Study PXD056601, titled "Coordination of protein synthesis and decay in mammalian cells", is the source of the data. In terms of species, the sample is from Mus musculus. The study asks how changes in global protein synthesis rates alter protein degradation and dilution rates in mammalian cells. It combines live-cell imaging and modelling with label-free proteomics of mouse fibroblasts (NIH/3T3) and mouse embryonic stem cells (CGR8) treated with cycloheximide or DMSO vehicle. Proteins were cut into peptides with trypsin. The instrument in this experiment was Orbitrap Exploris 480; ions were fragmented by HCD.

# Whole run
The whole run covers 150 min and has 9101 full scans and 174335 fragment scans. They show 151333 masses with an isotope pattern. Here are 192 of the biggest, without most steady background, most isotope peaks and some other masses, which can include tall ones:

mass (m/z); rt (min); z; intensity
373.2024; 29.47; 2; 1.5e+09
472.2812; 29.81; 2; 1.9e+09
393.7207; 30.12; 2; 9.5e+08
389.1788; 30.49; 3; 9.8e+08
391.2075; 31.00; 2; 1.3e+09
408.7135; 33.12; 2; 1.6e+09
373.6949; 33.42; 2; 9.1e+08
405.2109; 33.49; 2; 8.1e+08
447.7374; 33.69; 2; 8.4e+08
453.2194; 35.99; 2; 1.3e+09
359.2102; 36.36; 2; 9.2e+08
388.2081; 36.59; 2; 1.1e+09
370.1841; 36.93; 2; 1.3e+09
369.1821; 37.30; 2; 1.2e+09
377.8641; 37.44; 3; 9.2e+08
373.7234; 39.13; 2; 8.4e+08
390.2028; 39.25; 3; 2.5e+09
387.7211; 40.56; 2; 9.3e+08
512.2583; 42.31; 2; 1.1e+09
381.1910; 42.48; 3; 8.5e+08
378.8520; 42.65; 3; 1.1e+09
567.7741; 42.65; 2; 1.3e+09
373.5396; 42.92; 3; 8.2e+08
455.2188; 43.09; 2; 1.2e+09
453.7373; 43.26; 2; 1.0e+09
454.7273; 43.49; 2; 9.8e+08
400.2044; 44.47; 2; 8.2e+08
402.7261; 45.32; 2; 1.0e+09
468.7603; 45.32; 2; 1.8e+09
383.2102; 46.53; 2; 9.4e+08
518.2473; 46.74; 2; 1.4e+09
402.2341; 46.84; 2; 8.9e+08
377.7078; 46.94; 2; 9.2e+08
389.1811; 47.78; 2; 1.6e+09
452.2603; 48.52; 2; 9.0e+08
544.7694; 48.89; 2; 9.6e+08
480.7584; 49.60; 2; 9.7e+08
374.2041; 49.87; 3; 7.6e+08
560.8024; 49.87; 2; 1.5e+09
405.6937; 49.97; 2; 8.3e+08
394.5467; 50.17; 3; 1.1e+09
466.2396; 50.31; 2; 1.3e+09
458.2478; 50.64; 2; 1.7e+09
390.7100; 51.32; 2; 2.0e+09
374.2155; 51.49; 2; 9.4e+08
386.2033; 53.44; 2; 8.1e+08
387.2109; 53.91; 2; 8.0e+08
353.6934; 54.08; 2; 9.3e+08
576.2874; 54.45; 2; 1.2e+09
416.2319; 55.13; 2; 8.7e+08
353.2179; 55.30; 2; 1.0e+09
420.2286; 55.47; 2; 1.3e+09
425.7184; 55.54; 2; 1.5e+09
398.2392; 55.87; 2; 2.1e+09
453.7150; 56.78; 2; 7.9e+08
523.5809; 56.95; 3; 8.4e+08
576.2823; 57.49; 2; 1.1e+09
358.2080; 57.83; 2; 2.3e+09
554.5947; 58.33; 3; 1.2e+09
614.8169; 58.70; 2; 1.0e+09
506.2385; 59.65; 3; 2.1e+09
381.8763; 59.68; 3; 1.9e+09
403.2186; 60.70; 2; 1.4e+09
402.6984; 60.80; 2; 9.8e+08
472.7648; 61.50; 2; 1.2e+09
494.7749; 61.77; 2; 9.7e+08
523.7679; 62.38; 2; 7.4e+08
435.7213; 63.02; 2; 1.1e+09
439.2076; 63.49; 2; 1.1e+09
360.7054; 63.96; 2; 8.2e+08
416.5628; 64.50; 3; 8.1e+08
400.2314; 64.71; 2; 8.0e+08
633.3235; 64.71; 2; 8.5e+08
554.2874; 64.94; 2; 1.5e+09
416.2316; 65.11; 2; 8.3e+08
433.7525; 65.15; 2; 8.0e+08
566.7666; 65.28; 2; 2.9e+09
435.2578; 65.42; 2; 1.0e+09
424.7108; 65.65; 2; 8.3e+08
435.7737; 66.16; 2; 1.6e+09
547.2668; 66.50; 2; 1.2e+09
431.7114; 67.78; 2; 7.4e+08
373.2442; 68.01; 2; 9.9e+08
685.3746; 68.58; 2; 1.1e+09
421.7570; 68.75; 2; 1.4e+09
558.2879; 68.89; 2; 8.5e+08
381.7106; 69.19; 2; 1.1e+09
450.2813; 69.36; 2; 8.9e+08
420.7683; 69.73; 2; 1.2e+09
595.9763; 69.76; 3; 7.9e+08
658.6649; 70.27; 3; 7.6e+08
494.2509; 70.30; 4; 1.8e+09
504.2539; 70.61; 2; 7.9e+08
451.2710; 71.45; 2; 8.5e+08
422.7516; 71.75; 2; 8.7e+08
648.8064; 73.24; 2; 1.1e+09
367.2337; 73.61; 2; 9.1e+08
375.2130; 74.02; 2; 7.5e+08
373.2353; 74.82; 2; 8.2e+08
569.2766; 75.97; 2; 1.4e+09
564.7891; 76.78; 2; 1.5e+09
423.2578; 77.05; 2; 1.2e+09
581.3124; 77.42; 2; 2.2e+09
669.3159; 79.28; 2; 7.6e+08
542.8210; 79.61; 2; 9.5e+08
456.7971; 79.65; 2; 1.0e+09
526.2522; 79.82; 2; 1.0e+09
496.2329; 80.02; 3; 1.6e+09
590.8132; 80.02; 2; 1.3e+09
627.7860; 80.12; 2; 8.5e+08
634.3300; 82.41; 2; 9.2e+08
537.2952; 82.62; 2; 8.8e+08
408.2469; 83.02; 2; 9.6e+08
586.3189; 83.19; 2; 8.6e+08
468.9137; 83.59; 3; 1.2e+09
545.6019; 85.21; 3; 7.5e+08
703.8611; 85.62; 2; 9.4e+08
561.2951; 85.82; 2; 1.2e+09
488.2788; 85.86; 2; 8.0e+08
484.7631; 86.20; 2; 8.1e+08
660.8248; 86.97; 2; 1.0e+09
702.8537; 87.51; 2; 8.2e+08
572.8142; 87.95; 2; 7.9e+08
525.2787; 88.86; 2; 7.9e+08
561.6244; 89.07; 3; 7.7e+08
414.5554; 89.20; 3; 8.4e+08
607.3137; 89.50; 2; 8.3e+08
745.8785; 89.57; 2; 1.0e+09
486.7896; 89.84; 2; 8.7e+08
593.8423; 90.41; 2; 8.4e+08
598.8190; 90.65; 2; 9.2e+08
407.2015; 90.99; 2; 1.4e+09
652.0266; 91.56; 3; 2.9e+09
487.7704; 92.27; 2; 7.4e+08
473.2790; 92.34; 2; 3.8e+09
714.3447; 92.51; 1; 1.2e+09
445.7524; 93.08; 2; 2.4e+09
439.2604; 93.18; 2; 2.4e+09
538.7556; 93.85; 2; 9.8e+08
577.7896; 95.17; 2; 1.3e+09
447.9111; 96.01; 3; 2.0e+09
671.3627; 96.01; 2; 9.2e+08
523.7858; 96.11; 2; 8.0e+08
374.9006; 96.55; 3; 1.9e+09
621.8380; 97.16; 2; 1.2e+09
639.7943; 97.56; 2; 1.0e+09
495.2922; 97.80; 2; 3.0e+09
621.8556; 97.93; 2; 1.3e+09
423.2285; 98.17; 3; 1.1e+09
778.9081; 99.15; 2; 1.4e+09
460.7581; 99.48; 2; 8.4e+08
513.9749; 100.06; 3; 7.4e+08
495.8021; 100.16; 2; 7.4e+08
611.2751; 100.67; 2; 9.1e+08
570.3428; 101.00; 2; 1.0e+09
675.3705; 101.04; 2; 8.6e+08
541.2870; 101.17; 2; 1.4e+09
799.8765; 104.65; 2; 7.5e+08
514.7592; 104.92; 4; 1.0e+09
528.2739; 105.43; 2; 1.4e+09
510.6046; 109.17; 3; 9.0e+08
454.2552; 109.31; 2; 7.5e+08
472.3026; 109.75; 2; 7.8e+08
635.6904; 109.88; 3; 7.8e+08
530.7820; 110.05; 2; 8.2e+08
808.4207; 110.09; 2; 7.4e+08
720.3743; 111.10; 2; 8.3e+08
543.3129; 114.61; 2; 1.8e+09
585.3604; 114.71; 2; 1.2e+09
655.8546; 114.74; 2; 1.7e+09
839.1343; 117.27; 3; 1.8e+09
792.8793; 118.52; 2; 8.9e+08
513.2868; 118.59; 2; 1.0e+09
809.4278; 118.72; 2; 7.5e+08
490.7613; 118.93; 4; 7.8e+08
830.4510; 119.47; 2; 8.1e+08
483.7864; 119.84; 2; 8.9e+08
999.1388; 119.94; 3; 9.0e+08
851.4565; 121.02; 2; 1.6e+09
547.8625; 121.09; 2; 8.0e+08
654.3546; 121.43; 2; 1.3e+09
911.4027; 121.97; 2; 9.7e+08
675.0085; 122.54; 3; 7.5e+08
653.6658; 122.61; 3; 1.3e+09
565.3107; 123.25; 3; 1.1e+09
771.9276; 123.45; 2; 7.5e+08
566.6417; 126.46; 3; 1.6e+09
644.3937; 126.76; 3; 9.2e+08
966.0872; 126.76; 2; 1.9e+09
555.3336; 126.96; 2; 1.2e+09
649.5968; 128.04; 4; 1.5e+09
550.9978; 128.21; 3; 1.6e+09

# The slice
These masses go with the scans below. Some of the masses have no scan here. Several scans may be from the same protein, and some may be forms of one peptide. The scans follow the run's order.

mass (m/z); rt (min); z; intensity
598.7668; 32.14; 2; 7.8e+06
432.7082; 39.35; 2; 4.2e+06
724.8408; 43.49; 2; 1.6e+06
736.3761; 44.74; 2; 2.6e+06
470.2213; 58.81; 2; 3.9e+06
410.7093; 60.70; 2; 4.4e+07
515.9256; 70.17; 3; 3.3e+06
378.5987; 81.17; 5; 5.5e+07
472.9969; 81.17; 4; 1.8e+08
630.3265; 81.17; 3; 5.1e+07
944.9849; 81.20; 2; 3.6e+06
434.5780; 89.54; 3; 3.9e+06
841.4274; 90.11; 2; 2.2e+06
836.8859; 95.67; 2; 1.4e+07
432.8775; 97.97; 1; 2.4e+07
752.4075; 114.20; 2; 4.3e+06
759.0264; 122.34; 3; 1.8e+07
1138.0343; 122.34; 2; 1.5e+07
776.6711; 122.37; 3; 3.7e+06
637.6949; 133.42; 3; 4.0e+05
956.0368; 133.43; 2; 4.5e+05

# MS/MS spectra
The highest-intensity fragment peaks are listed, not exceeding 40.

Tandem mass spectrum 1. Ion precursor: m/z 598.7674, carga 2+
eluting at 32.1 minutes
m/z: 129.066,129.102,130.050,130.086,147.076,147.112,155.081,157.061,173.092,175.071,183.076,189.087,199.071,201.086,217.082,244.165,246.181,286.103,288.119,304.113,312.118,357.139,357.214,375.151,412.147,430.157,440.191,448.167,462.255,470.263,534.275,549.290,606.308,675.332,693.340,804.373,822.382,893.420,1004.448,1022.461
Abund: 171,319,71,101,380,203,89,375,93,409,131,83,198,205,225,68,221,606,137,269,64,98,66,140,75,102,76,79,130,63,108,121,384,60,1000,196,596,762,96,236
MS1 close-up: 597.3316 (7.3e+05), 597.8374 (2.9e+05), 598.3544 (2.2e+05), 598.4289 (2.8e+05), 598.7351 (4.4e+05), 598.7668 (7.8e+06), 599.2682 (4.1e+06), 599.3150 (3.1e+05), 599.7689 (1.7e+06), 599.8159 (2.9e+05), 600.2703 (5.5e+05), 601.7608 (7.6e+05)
Proposed peptides:
1. SSEAESGSSEVK	confident
Source protein: Small ribosomal subunit protein mS22 (Mrps22, Q9CXW2)
Annotation: y1-H2O at 129.10; y1-NH3 at 130.09; a2 at 147.08; y1 at 147.11; b2-H2O at 157.06; int(EA-CO) at 173.09; b2 at 175.07; int(EA-H2O) at 183.08; int(SE-CO) at 189.09; int(SE-H2O) at 199.07; int(EA) at 201.09; int(SE) at 217.08; y2 at 246.18; b3-H2O at 286.10; int(SEA) at 288.12; b3 at 304.11; b4-H2O at 357.14; y3-H2O at 357.21; b4 at 375.15; y4 at 462.26; y5 at 549.29; y6 at 606.31; y7-H2O at 675.33; y7 at 693.34; y8-H2O at 804.37; y8 at 822.38; y9 at 893.42; y10-H2O at 1004.45; y10 at 1022.46

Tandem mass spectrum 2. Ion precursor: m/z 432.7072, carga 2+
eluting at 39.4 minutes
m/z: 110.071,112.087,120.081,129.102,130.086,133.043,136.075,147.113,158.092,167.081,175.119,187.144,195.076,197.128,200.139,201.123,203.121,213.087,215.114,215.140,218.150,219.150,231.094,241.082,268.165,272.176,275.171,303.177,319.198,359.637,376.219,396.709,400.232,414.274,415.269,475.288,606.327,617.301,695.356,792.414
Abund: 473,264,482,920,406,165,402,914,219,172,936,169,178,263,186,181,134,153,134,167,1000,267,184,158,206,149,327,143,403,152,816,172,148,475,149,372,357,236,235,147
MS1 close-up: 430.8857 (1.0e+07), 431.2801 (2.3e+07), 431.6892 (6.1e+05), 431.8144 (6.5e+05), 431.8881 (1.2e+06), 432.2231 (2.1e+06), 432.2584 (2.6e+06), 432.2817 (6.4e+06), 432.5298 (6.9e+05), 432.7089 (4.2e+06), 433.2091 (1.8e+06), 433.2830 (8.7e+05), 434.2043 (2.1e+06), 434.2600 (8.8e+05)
Proposed peptides:
1. EEMVTGAK	fairly confident
Source protein: E3 ubiquitin-protein ligase synoviolin (Syvn1, Q9DBY1)
Annotation: y1-H2O at 129.10; y1-NH3 at 130.09; y1 at 147.11; y2-H2O at 200.14; y2-NH3 at 201.12; y2 at 218.15; a2 at 231.09; b2-H2O at 241.08; y3 at 275.17; y4 at 376.22; y5 at 475.29; y6 at 606.33

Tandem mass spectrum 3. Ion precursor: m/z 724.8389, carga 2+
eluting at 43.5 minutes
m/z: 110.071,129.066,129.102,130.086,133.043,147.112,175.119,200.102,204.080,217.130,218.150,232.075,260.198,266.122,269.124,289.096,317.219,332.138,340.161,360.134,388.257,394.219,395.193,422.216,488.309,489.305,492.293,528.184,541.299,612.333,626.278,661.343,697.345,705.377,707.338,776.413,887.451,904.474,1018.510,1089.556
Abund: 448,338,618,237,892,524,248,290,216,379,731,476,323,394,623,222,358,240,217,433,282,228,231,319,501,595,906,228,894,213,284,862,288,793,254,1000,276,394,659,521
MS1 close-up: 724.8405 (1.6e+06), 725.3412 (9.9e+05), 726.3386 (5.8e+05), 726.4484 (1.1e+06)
Proposed peptides: none found

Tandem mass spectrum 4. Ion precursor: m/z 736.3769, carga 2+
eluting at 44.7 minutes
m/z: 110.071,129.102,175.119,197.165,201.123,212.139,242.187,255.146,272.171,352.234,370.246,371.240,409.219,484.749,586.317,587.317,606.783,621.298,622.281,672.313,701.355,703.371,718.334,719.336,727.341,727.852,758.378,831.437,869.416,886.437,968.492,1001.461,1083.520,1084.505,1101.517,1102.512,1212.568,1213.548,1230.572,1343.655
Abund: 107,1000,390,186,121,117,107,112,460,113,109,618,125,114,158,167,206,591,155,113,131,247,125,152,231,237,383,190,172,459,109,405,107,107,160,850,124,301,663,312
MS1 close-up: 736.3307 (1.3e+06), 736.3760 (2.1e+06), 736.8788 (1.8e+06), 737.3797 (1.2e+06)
Proposed peptides:
1. KIQTDQGNTDVPR	confident
Source protein: Putative gag-pol protein (gag-pol, Q1W5W7) (or a close relative)
Annotation: y1 at 175.12; b2 at 242.19; y2-NH3 at 255.15; y2 at 272.17; b3-H2O at 352.23; b3 at 370.25; y3 at 371.24; b9-H2O 2+ at 484.75; b5 at 586.32; y5 at 587.32; y11-H2O 2+ at 606.78; y6 at 701.36; y7 at 758.38; y8-NH3 at 869.42; y8 at 886.44; y9 at 1001.46; b10 at 1101.52; y10 at 1102.51; y11-H2O at 1212.57; y11-NH3 at 1213.55; y11 at 1230.57; y12 at 1343.66
Apparently also in the isolation window: EVC[Carbamidomethyl]DHQAEQLSR, charge 2, m/z 736.33; its peaks: y6 at 703.37; y7 at 831.44; y8 at 968.49; y9 at 1083.52

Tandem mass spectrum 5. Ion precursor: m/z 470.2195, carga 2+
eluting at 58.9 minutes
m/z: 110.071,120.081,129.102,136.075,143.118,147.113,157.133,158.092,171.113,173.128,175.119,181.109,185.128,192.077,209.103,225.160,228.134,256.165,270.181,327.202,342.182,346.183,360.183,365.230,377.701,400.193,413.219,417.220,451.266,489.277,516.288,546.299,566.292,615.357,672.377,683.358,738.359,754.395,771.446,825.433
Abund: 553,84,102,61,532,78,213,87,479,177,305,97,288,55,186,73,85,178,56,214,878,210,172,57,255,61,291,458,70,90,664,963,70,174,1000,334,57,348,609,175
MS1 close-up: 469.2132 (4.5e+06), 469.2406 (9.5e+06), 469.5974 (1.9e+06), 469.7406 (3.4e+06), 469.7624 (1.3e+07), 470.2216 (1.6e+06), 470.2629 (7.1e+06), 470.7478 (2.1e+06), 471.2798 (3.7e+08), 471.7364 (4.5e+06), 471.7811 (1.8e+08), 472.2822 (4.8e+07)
Proposed peptides:
1. QNMDIYR	fairly confident
Source protein: RNA-binding protein 5 (Rbm5, Q91YE7)
Annotation: Y immonium at 136.08; y1-NH3 at 158.09; y1 at 175.12; y3 at 451.27; y4 at 566.29

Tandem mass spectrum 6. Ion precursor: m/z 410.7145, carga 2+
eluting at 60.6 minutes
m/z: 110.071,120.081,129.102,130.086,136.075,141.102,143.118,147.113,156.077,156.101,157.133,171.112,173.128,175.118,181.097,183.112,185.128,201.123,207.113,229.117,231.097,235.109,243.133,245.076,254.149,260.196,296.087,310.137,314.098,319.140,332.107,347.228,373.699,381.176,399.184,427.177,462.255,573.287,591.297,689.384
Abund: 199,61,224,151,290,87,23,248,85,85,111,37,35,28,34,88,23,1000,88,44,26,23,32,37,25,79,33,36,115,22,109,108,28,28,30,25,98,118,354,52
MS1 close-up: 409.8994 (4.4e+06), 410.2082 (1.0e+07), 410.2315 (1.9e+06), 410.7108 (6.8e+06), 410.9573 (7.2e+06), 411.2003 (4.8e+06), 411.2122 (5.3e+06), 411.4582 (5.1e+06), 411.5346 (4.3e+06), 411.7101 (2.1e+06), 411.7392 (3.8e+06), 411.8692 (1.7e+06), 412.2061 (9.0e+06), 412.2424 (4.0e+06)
Proposed peptides:
1. MGLADSVK	leaning
2. MEVNSLK	doubtful
Another sequence also explains some of the peaks.
Source protein: Protein timeless homolog (Timeless, Q9R1X4), if the peptide is right
Annotation, assuming the first: y1-H2O at 129.10; y1-NH3 at 130.09; y1 at 147.11; y7 at 689.38

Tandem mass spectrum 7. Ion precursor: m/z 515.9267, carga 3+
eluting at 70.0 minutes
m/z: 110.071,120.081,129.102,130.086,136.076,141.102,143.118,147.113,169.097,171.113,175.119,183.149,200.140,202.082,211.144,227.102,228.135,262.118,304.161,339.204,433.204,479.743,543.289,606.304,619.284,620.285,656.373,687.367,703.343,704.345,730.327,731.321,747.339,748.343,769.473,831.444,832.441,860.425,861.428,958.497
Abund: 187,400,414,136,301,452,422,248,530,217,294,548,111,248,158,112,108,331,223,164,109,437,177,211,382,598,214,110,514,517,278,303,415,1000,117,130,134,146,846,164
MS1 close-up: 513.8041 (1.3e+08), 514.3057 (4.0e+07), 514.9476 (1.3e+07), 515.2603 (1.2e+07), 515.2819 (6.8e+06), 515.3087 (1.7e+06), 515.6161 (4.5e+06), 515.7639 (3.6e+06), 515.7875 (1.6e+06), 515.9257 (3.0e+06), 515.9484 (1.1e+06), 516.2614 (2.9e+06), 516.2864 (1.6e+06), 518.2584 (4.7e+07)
Proposed peptides:
1. GLHNLQNYSSDLGK	tentative
Source protein: Protein timeless homolog (Timeless, Q9R1X4), if the peptide is right
Annotation: H immonium at 110.07; y1-H2O at 129.10; y1-NH3 at 130.09; Y immonium at 136.08; a2 at 143.12; y1 at 147.11; b2 at 171.11; y8-H2O 2+ at 433.20; y6 at 606.30

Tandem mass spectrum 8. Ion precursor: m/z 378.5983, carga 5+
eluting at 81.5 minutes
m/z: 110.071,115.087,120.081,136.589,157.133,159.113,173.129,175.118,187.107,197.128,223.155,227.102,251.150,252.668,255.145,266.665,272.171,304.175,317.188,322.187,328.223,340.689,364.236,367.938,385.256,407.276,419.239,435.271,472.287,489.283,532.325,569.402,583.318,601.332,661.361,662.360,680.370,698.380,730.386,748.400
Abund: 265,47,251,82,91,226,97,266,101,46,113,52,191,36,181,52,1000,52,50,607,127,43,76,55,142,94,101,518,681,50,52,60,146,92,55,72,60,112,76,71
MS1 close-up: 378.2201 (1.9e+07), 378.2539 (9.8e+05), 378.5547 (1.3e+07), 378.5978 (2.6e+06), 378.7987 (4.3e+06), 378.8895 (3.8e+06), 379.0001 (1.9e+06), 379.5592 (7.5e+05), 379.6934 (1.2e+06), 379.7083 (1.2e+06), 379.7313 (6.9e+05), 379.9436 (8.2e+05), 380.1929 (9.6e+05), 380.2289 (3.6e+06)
Proposed peptides:
1. DIAENLQLC[Carbamidomethyl]LGEFLPR as its M+1 isotope	fairly confident
Source protein: Ubiquitin carboxyl-terminal hydrolase 28 (Usp28, Q5I043)
Annotation: F immonium at 120.08; y2 2+ at 136.59; y1 at 175.12; y2-NH3 at 255.15; y4 2+ at 266.67; y2 at 272.17; y3 at 385.26; y4 at 532.33; y5 at 661.36; y5 M+1 at 662.36; y12 2+ at 730.39

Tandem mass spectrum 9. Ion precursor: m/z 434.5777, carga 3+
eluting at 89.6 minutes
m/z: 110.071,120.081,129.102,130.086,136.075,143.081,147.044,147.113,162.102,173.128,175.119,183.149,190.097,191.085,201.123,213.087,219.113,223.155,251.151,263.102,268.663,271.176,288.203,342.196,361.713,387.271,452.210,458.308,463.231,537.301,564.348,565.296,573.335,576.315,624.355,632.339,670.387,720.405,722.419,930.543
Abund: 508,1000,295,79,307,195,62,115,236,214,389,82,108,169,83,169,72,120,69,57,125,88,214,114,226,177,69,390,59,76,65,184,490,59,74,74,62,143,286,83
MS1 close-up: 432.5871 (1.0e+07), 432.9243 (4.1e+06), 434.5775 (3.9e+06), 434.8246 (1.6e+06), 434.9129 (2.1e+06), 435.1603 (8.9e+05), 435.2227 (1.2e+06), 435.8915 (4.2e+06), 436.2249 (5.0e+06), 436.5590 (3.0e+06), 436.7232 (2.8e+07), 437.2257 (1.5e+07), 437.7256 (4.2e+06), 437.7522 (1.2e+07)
Proposed peptides:
1. QDKPLFDAVIR	confident
Source protein: Protein timeless homolog (Timeless, Q9R1X4)
Annotation: F immonium at 120.08; y1 at 175.12; int(FD) at 263.10; y2-NH3 at 271.18; y2 at 288.20; y3 at 387.27; b4-NH3 at 452.21; y4 at 458.31; b5-NH3 at 565.30; y5 at 573.34; y6 at 720.41; y8 at 930.54

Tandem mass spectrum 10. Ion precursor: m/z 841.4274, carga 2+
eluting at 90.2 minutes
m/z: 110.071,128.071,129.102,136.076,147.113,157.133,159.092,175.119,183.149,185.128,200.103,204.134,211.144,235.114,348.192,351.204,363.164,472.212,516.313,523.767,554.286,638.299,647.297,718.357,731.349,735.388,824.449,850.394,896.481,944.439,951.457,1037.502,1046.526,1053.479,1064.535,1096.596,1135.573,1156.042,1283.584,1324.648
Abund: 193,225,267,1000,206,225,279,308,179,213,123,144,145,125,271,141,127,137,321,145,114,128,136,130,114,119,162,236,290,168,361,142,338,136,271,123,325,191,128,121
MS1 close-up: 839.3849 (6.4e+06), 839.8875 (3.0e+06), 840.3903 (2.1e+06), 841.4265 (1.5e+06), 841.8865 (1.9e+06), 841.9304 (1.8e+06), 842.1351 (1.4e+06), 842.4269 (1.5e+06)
Proposed peptides: no reliable match

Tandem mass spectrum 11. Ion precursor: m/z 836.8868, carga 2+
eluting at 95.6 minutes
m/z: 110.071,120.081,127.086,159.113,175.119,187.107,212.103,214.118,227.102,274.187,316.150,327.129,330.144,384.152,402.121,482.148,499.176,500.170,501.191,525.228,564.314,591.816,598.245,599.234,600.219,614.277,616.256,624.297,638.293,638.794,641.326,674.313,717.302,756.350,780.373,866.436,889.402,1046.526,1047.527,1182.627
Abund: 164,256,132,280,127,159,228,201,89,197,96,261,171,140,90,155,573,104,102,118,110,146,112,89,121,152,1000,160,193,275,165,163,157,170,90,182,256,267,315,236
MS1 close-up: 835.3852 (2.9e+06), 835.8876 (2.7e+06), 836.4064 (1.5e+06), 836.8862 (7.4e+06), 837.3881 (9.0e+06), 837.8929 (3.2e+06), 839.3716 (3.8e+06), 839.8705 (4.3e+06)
Proposed peptides:
1. AALGDNVDISTPNDGDV	fairly confident
Source protein: Putative gag-pol protein (gag-pol, Q1W5W7)
Annotation: int(DIS) at 316.15; int(PND) at 327.13; int(PNDG) at 384.15; int(PNDGD) at 499.18; y5-H2O at 501.19; b6-NH3 at 525.23; y6-H2O at 598.25; y6-NH3 at 599.23; y6 at 616.26; b7-NH3 at 624.30; b7 at 641.33; y7 at 717.30; b8 at 756.35

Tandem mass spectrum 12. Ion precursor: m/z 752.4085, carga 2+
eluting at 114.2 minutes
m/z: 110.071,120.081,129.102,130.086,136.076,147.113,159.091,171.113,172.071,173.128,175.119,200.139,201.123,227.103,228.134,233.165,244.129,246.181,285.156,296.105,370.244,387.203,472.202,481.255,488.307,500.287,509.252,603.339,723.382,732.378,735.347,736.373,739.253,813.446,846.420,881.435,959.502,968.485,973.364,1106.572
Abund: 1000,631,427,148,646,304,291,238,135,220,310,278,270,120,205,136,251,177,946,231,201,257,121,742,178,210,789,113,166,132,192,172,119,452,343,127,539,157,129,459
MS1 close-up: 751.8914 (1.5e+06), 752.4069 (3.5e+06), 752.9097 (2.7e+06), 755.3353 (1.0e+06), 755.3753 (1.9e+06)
Proposed peptides:
1. LGNLFLNEDLEVK	confident
Source protein: Serine/threonine-protein kinase PLK1 (Plk1, Q07832)
Annotation: F immonium at 120.08; y1-H2O at 129.10; y1-NH3 at 130.09; y1 at 147.11; b2 at 171.11; y2 at 246.18; b3 at 285.16; int(LNED) at 472.20; y4 at 488.31; y5 at 603.34; y6 at 732.38; y7 at 846.42; y8 at 959.50; y9 at 1106.57

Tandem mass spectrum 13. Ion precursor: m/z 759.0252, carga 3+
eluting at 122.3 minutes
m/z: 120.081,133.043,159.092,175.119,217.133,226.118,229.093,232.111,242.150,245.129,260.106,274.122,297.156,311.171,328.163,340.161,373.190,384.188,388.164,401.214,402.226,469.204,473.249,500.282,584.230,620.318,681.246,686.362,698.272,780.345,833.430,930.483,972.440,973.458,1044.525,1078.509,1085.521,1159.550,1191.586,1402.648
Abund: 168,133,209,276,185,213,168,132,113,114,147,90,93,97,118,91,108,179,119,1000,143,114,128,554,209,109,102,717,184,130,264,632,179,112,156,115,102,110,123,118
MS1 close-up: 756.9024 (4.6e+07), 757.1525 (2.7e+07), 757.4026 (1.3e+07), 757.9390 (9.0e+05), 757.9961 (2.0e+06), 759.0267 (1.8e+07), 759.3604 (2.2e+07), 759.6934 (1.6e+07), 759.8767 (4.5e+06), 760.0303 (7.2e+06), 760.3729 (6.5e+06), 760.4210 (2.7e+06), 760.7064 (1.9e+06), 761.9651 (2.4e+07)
Proposed peptides:
1. GAIC[Carbamidomethyl]VFPQNEDNPFWVPER	confident
Source protein: Putative gag-pol protein (gag-pol, Q1W5W7)
Annotation: F immonium at 120.08; C(cam) immonium at 133.04; W immonium at 159.09; y1 at 175.12; int(FP-CO) at 217.13; int(PQ) at 226.12; int(C[Carbamidomethyl]V-CO) at 232.11; b3 at 242.15; int(FP) at 245.13; int(C[Carbamidomethyl]V) at 260.11; int(IC[Carbamidomethyl]) at 274.12; int(PQN) at 340.16; int(IC[Carbamidomethyl]V) at 373.19; y3-NH3 at 384.19; y3 at 401.21; int(PQNE) at 469.20; y4 at 500.28; int(PQNED) at 584.23; y5 at 686.36; int(PQNEDN) at 698.27; y6 at 833.43; y7 at 930.48; y8 at 1044.53; y9 at 1159.55; y11 at 1402.65
Apparently also in the isolation window: HLYTLDGGDIINALC[Carbamidomethyl]FSPNR, charge 3, m/z 759.38; its peaks: y4 at 473.25; y5 at 620.32; y6 at 780.35; b9 at 972.44; y9 at 1078.51; b10 at 1085.52; y10 at 1191.59

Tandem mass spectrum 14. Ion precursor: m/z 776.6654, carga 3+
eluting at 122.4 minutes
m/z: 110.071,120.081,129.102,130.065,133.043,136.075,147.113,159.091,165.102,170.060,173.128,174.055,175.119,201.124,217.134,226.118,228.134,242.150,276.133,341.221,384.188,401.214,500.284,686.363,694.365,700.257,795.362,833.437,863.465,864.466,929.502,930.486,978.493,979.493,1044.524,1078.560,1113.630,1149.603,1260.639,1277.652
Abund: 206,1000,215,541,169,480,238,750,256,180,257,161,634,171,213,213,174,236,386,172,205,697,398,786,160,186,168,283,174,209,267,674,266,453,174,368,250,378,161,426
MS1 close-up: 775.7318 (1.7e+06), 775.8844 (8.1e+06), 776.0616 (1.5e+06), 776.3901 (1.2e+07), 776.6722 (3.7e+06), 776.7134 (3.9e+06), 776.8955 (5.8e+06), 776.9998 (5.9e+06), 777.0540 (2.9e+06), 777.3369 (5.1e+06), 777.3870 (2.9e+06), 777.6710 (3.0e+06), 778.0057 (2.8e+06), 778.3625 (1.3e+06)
Proposed peptides:
1. GAIC[Carbamidomethyl]VFPQNEDNPFWVPER and an iron(III) ion in place of three protons (+52.911 Da), position not fixed by the fragments	tentative
Source protein: Putative gag-pol protein (gag-pol, Q1W5W7), if the peptide is right
Annotation: F immonium at 120.08; C(cam) immonium at 133.04; W immonium at 159.09; y1 at 175.12; int(PQ) at 226.12; b3 at 242.15; y3-NH3 at 384.19; y3 at 401.21; y4 at 500.28; y5 at 686.36; y6 at 833.44; y7 at 930.49; y8 at 1044.52

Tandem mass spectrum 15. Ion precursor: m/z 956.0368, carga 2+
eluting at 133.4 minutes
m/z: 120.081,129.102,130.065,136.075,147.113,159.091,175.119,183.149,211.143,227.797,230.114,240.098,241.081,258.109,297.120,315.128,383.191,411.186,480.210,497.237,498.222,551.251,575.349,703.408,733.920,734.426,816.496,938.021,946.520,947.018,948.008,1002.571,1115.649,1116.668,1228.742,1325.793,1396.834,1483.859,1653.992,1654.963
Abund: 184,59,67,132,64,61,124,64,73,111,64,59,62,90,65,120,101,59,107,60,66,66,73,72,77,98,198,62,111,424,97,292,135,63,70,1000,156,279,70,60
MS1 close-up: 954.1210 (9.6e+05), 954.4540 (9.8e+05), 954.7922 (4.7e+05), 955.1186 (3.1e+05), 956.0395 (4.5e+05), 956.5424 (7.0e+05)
Proposed peptides:
1. QEGLSAPLLWLQSSLIR	confident
Source protein: Protein timeless homolog (Timeless, Q9R1X4)
Annotation: W immonium at 159.09; y1 at 175.12; int(PL-CO) at 183.15; int(PL) at 211.14; a2 at 230.11; b2-H2O at 240.10; b2-NH3 at 241.08; b2 at 258.11; b3-H2O at 297.12; b3 at 315.13; b4-NH3 at 411.19; b5-H2O at 497.24; b5-NH3 at 498.22; y5 at 575.35; y6 at 703.41; y13-NH3 2+ at 733.92; y13-NH3 2+ M+1 at 734.43; y7 at 816.50; p-H2O 2+ at 947.02; y8 at 1002.57; y9 at 1115.65; y10 at 1228.74; y11 at 1325.79; y12 at 1396.83; y13 at 1483.86; y15 at 1653.99

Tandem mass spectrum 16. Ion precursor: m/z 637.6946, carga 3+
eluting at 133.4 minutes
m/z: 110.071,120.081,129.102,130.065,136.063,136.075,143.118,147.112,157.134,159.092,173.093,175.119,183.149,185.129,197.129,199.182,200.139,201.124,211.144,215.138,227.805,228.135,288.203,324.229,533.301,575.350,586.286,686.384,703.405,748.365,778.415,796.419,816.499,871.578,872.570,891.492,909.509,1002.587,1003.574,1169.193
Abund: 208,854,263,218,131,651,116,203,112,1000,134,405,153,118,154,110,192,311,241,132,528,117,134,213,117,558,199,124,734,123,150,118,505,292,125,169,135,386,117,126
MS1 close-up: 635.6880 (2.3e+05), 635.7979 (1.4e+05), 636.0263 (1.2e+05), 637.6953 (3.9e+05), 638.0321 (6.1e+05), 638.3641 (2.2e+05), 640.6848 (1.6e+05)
The same neutral mass as scan 15, in a different charge state and at about the same time. Shared peaks include that scan's y1, y5, y6, y7 and y8.
Proposed peptides:
1. QEGLSAPLLWLQSSLIR	confident
Source protein: Protein timeless homolog (Timeless, Q9R1X4)
Annotation: W immonium at 159.09; y1 at 175.12; int(PL-CO) at 183.15; int(LS) at 201.12; int(PL) at 211.14; y2 at 288.20; int(PLL) at 324.23; y5 at 575.35; b6 at 586.29; y6-NH3 at 686.38; y6 at 703.41; b8-H2O at 778.42; b8 at 796.42; y7 at 816.50; b9-H2O at 891.49; b9 at 909.51; y8 at 1002.59

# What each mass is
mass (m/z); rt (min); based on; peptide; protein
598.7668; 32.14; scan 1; SSEAESGSSEVK; Mrps22
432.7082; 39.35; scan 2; EEMVTGAK; Syvn1
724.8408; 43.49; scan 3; unknown; -
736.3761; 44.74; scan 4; KIQTDQGNTDVPR; gag-pol (or a close relative)
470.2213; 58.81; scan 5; QNMDIYR; Rbm5
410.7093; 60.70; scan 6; MGLADSVK (uncertain); Timeless, if the peptide is right
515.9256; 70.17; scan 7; GLHNLQNYSSDLGK (uncertain); Timeless, if the peptide is right
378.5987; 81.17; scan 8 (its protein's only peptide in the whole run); DIAENLQLC[Carbamidomethyl]LGEFLPR as its M+1 isotope; Usp28 (rests on one peptide)
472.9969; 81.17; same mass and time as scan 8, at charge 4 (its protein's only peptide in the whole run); DIAENLQLC[Carbamidomethyl]LGEFLPR as its M+1 isotope; Usp28 (rests on one peptide)
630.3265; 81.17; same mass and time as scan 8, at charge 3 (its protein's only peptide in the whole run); DIAENLQLC[Carbamidomethyl]LGEFLPR as its M+1 isotope; Usp28 (rests on one peptide)
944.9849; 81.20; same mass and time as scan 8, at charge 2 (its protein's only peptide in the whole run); DIAENLQLC[Carbamidomethyl]LGEFLPR as its M+1 isotope; Usp28 (rests on one peptide)
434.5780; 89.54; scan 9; QDKPLFDAVIR; Timeless
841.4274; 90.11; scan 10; unknown; -
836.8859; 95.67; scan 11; AALGDNVDISTPNDGDV; gag-pol
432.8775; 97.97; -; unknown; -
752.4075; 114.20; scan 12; LGNLFLNEDLEVK; Plk1
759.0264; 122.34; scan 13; GAIC[Carbamidomethyl]VFPQNEDNPFWVPER; gag-pol
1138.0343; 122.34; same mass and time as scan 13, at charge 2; GAIC[Carbamidomethyl]VFPQNEDNPFWVPER; gag-pol
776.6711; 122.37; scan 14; GAIC[Carbamidomethyl]VFPQNEDNPFWVPER, carrying an iron(III) ion in place of three protons (+52.911 Da) at an undetermined site (only a guess); gag-pol, if the peptide is right
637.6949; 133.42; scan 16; QEGLSAPLLWLQSSLIR; Timeless
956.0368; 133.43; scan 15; QEGLSAPLLWLQSSLIR; Timeless

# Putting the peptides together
- Scans 4, 11 and 13: 3 peptides of Putative gag-pol protein (gag-pol, Q1W5W7). These scans cover residues 1004-1022, 1026-1038 and 1051-1067 of its 1067 residues. 1 of the peptides could also come from a close relative. Scan 14 may belong here too.
- Scans 9, 15 and 16: 2 peptides of Protein timeless homolog (Timeless, Q9R1X4). These scans cover residues 74-84 and 1009-1025 of its 1197 residues. Scans 6 and 7 may belong here too.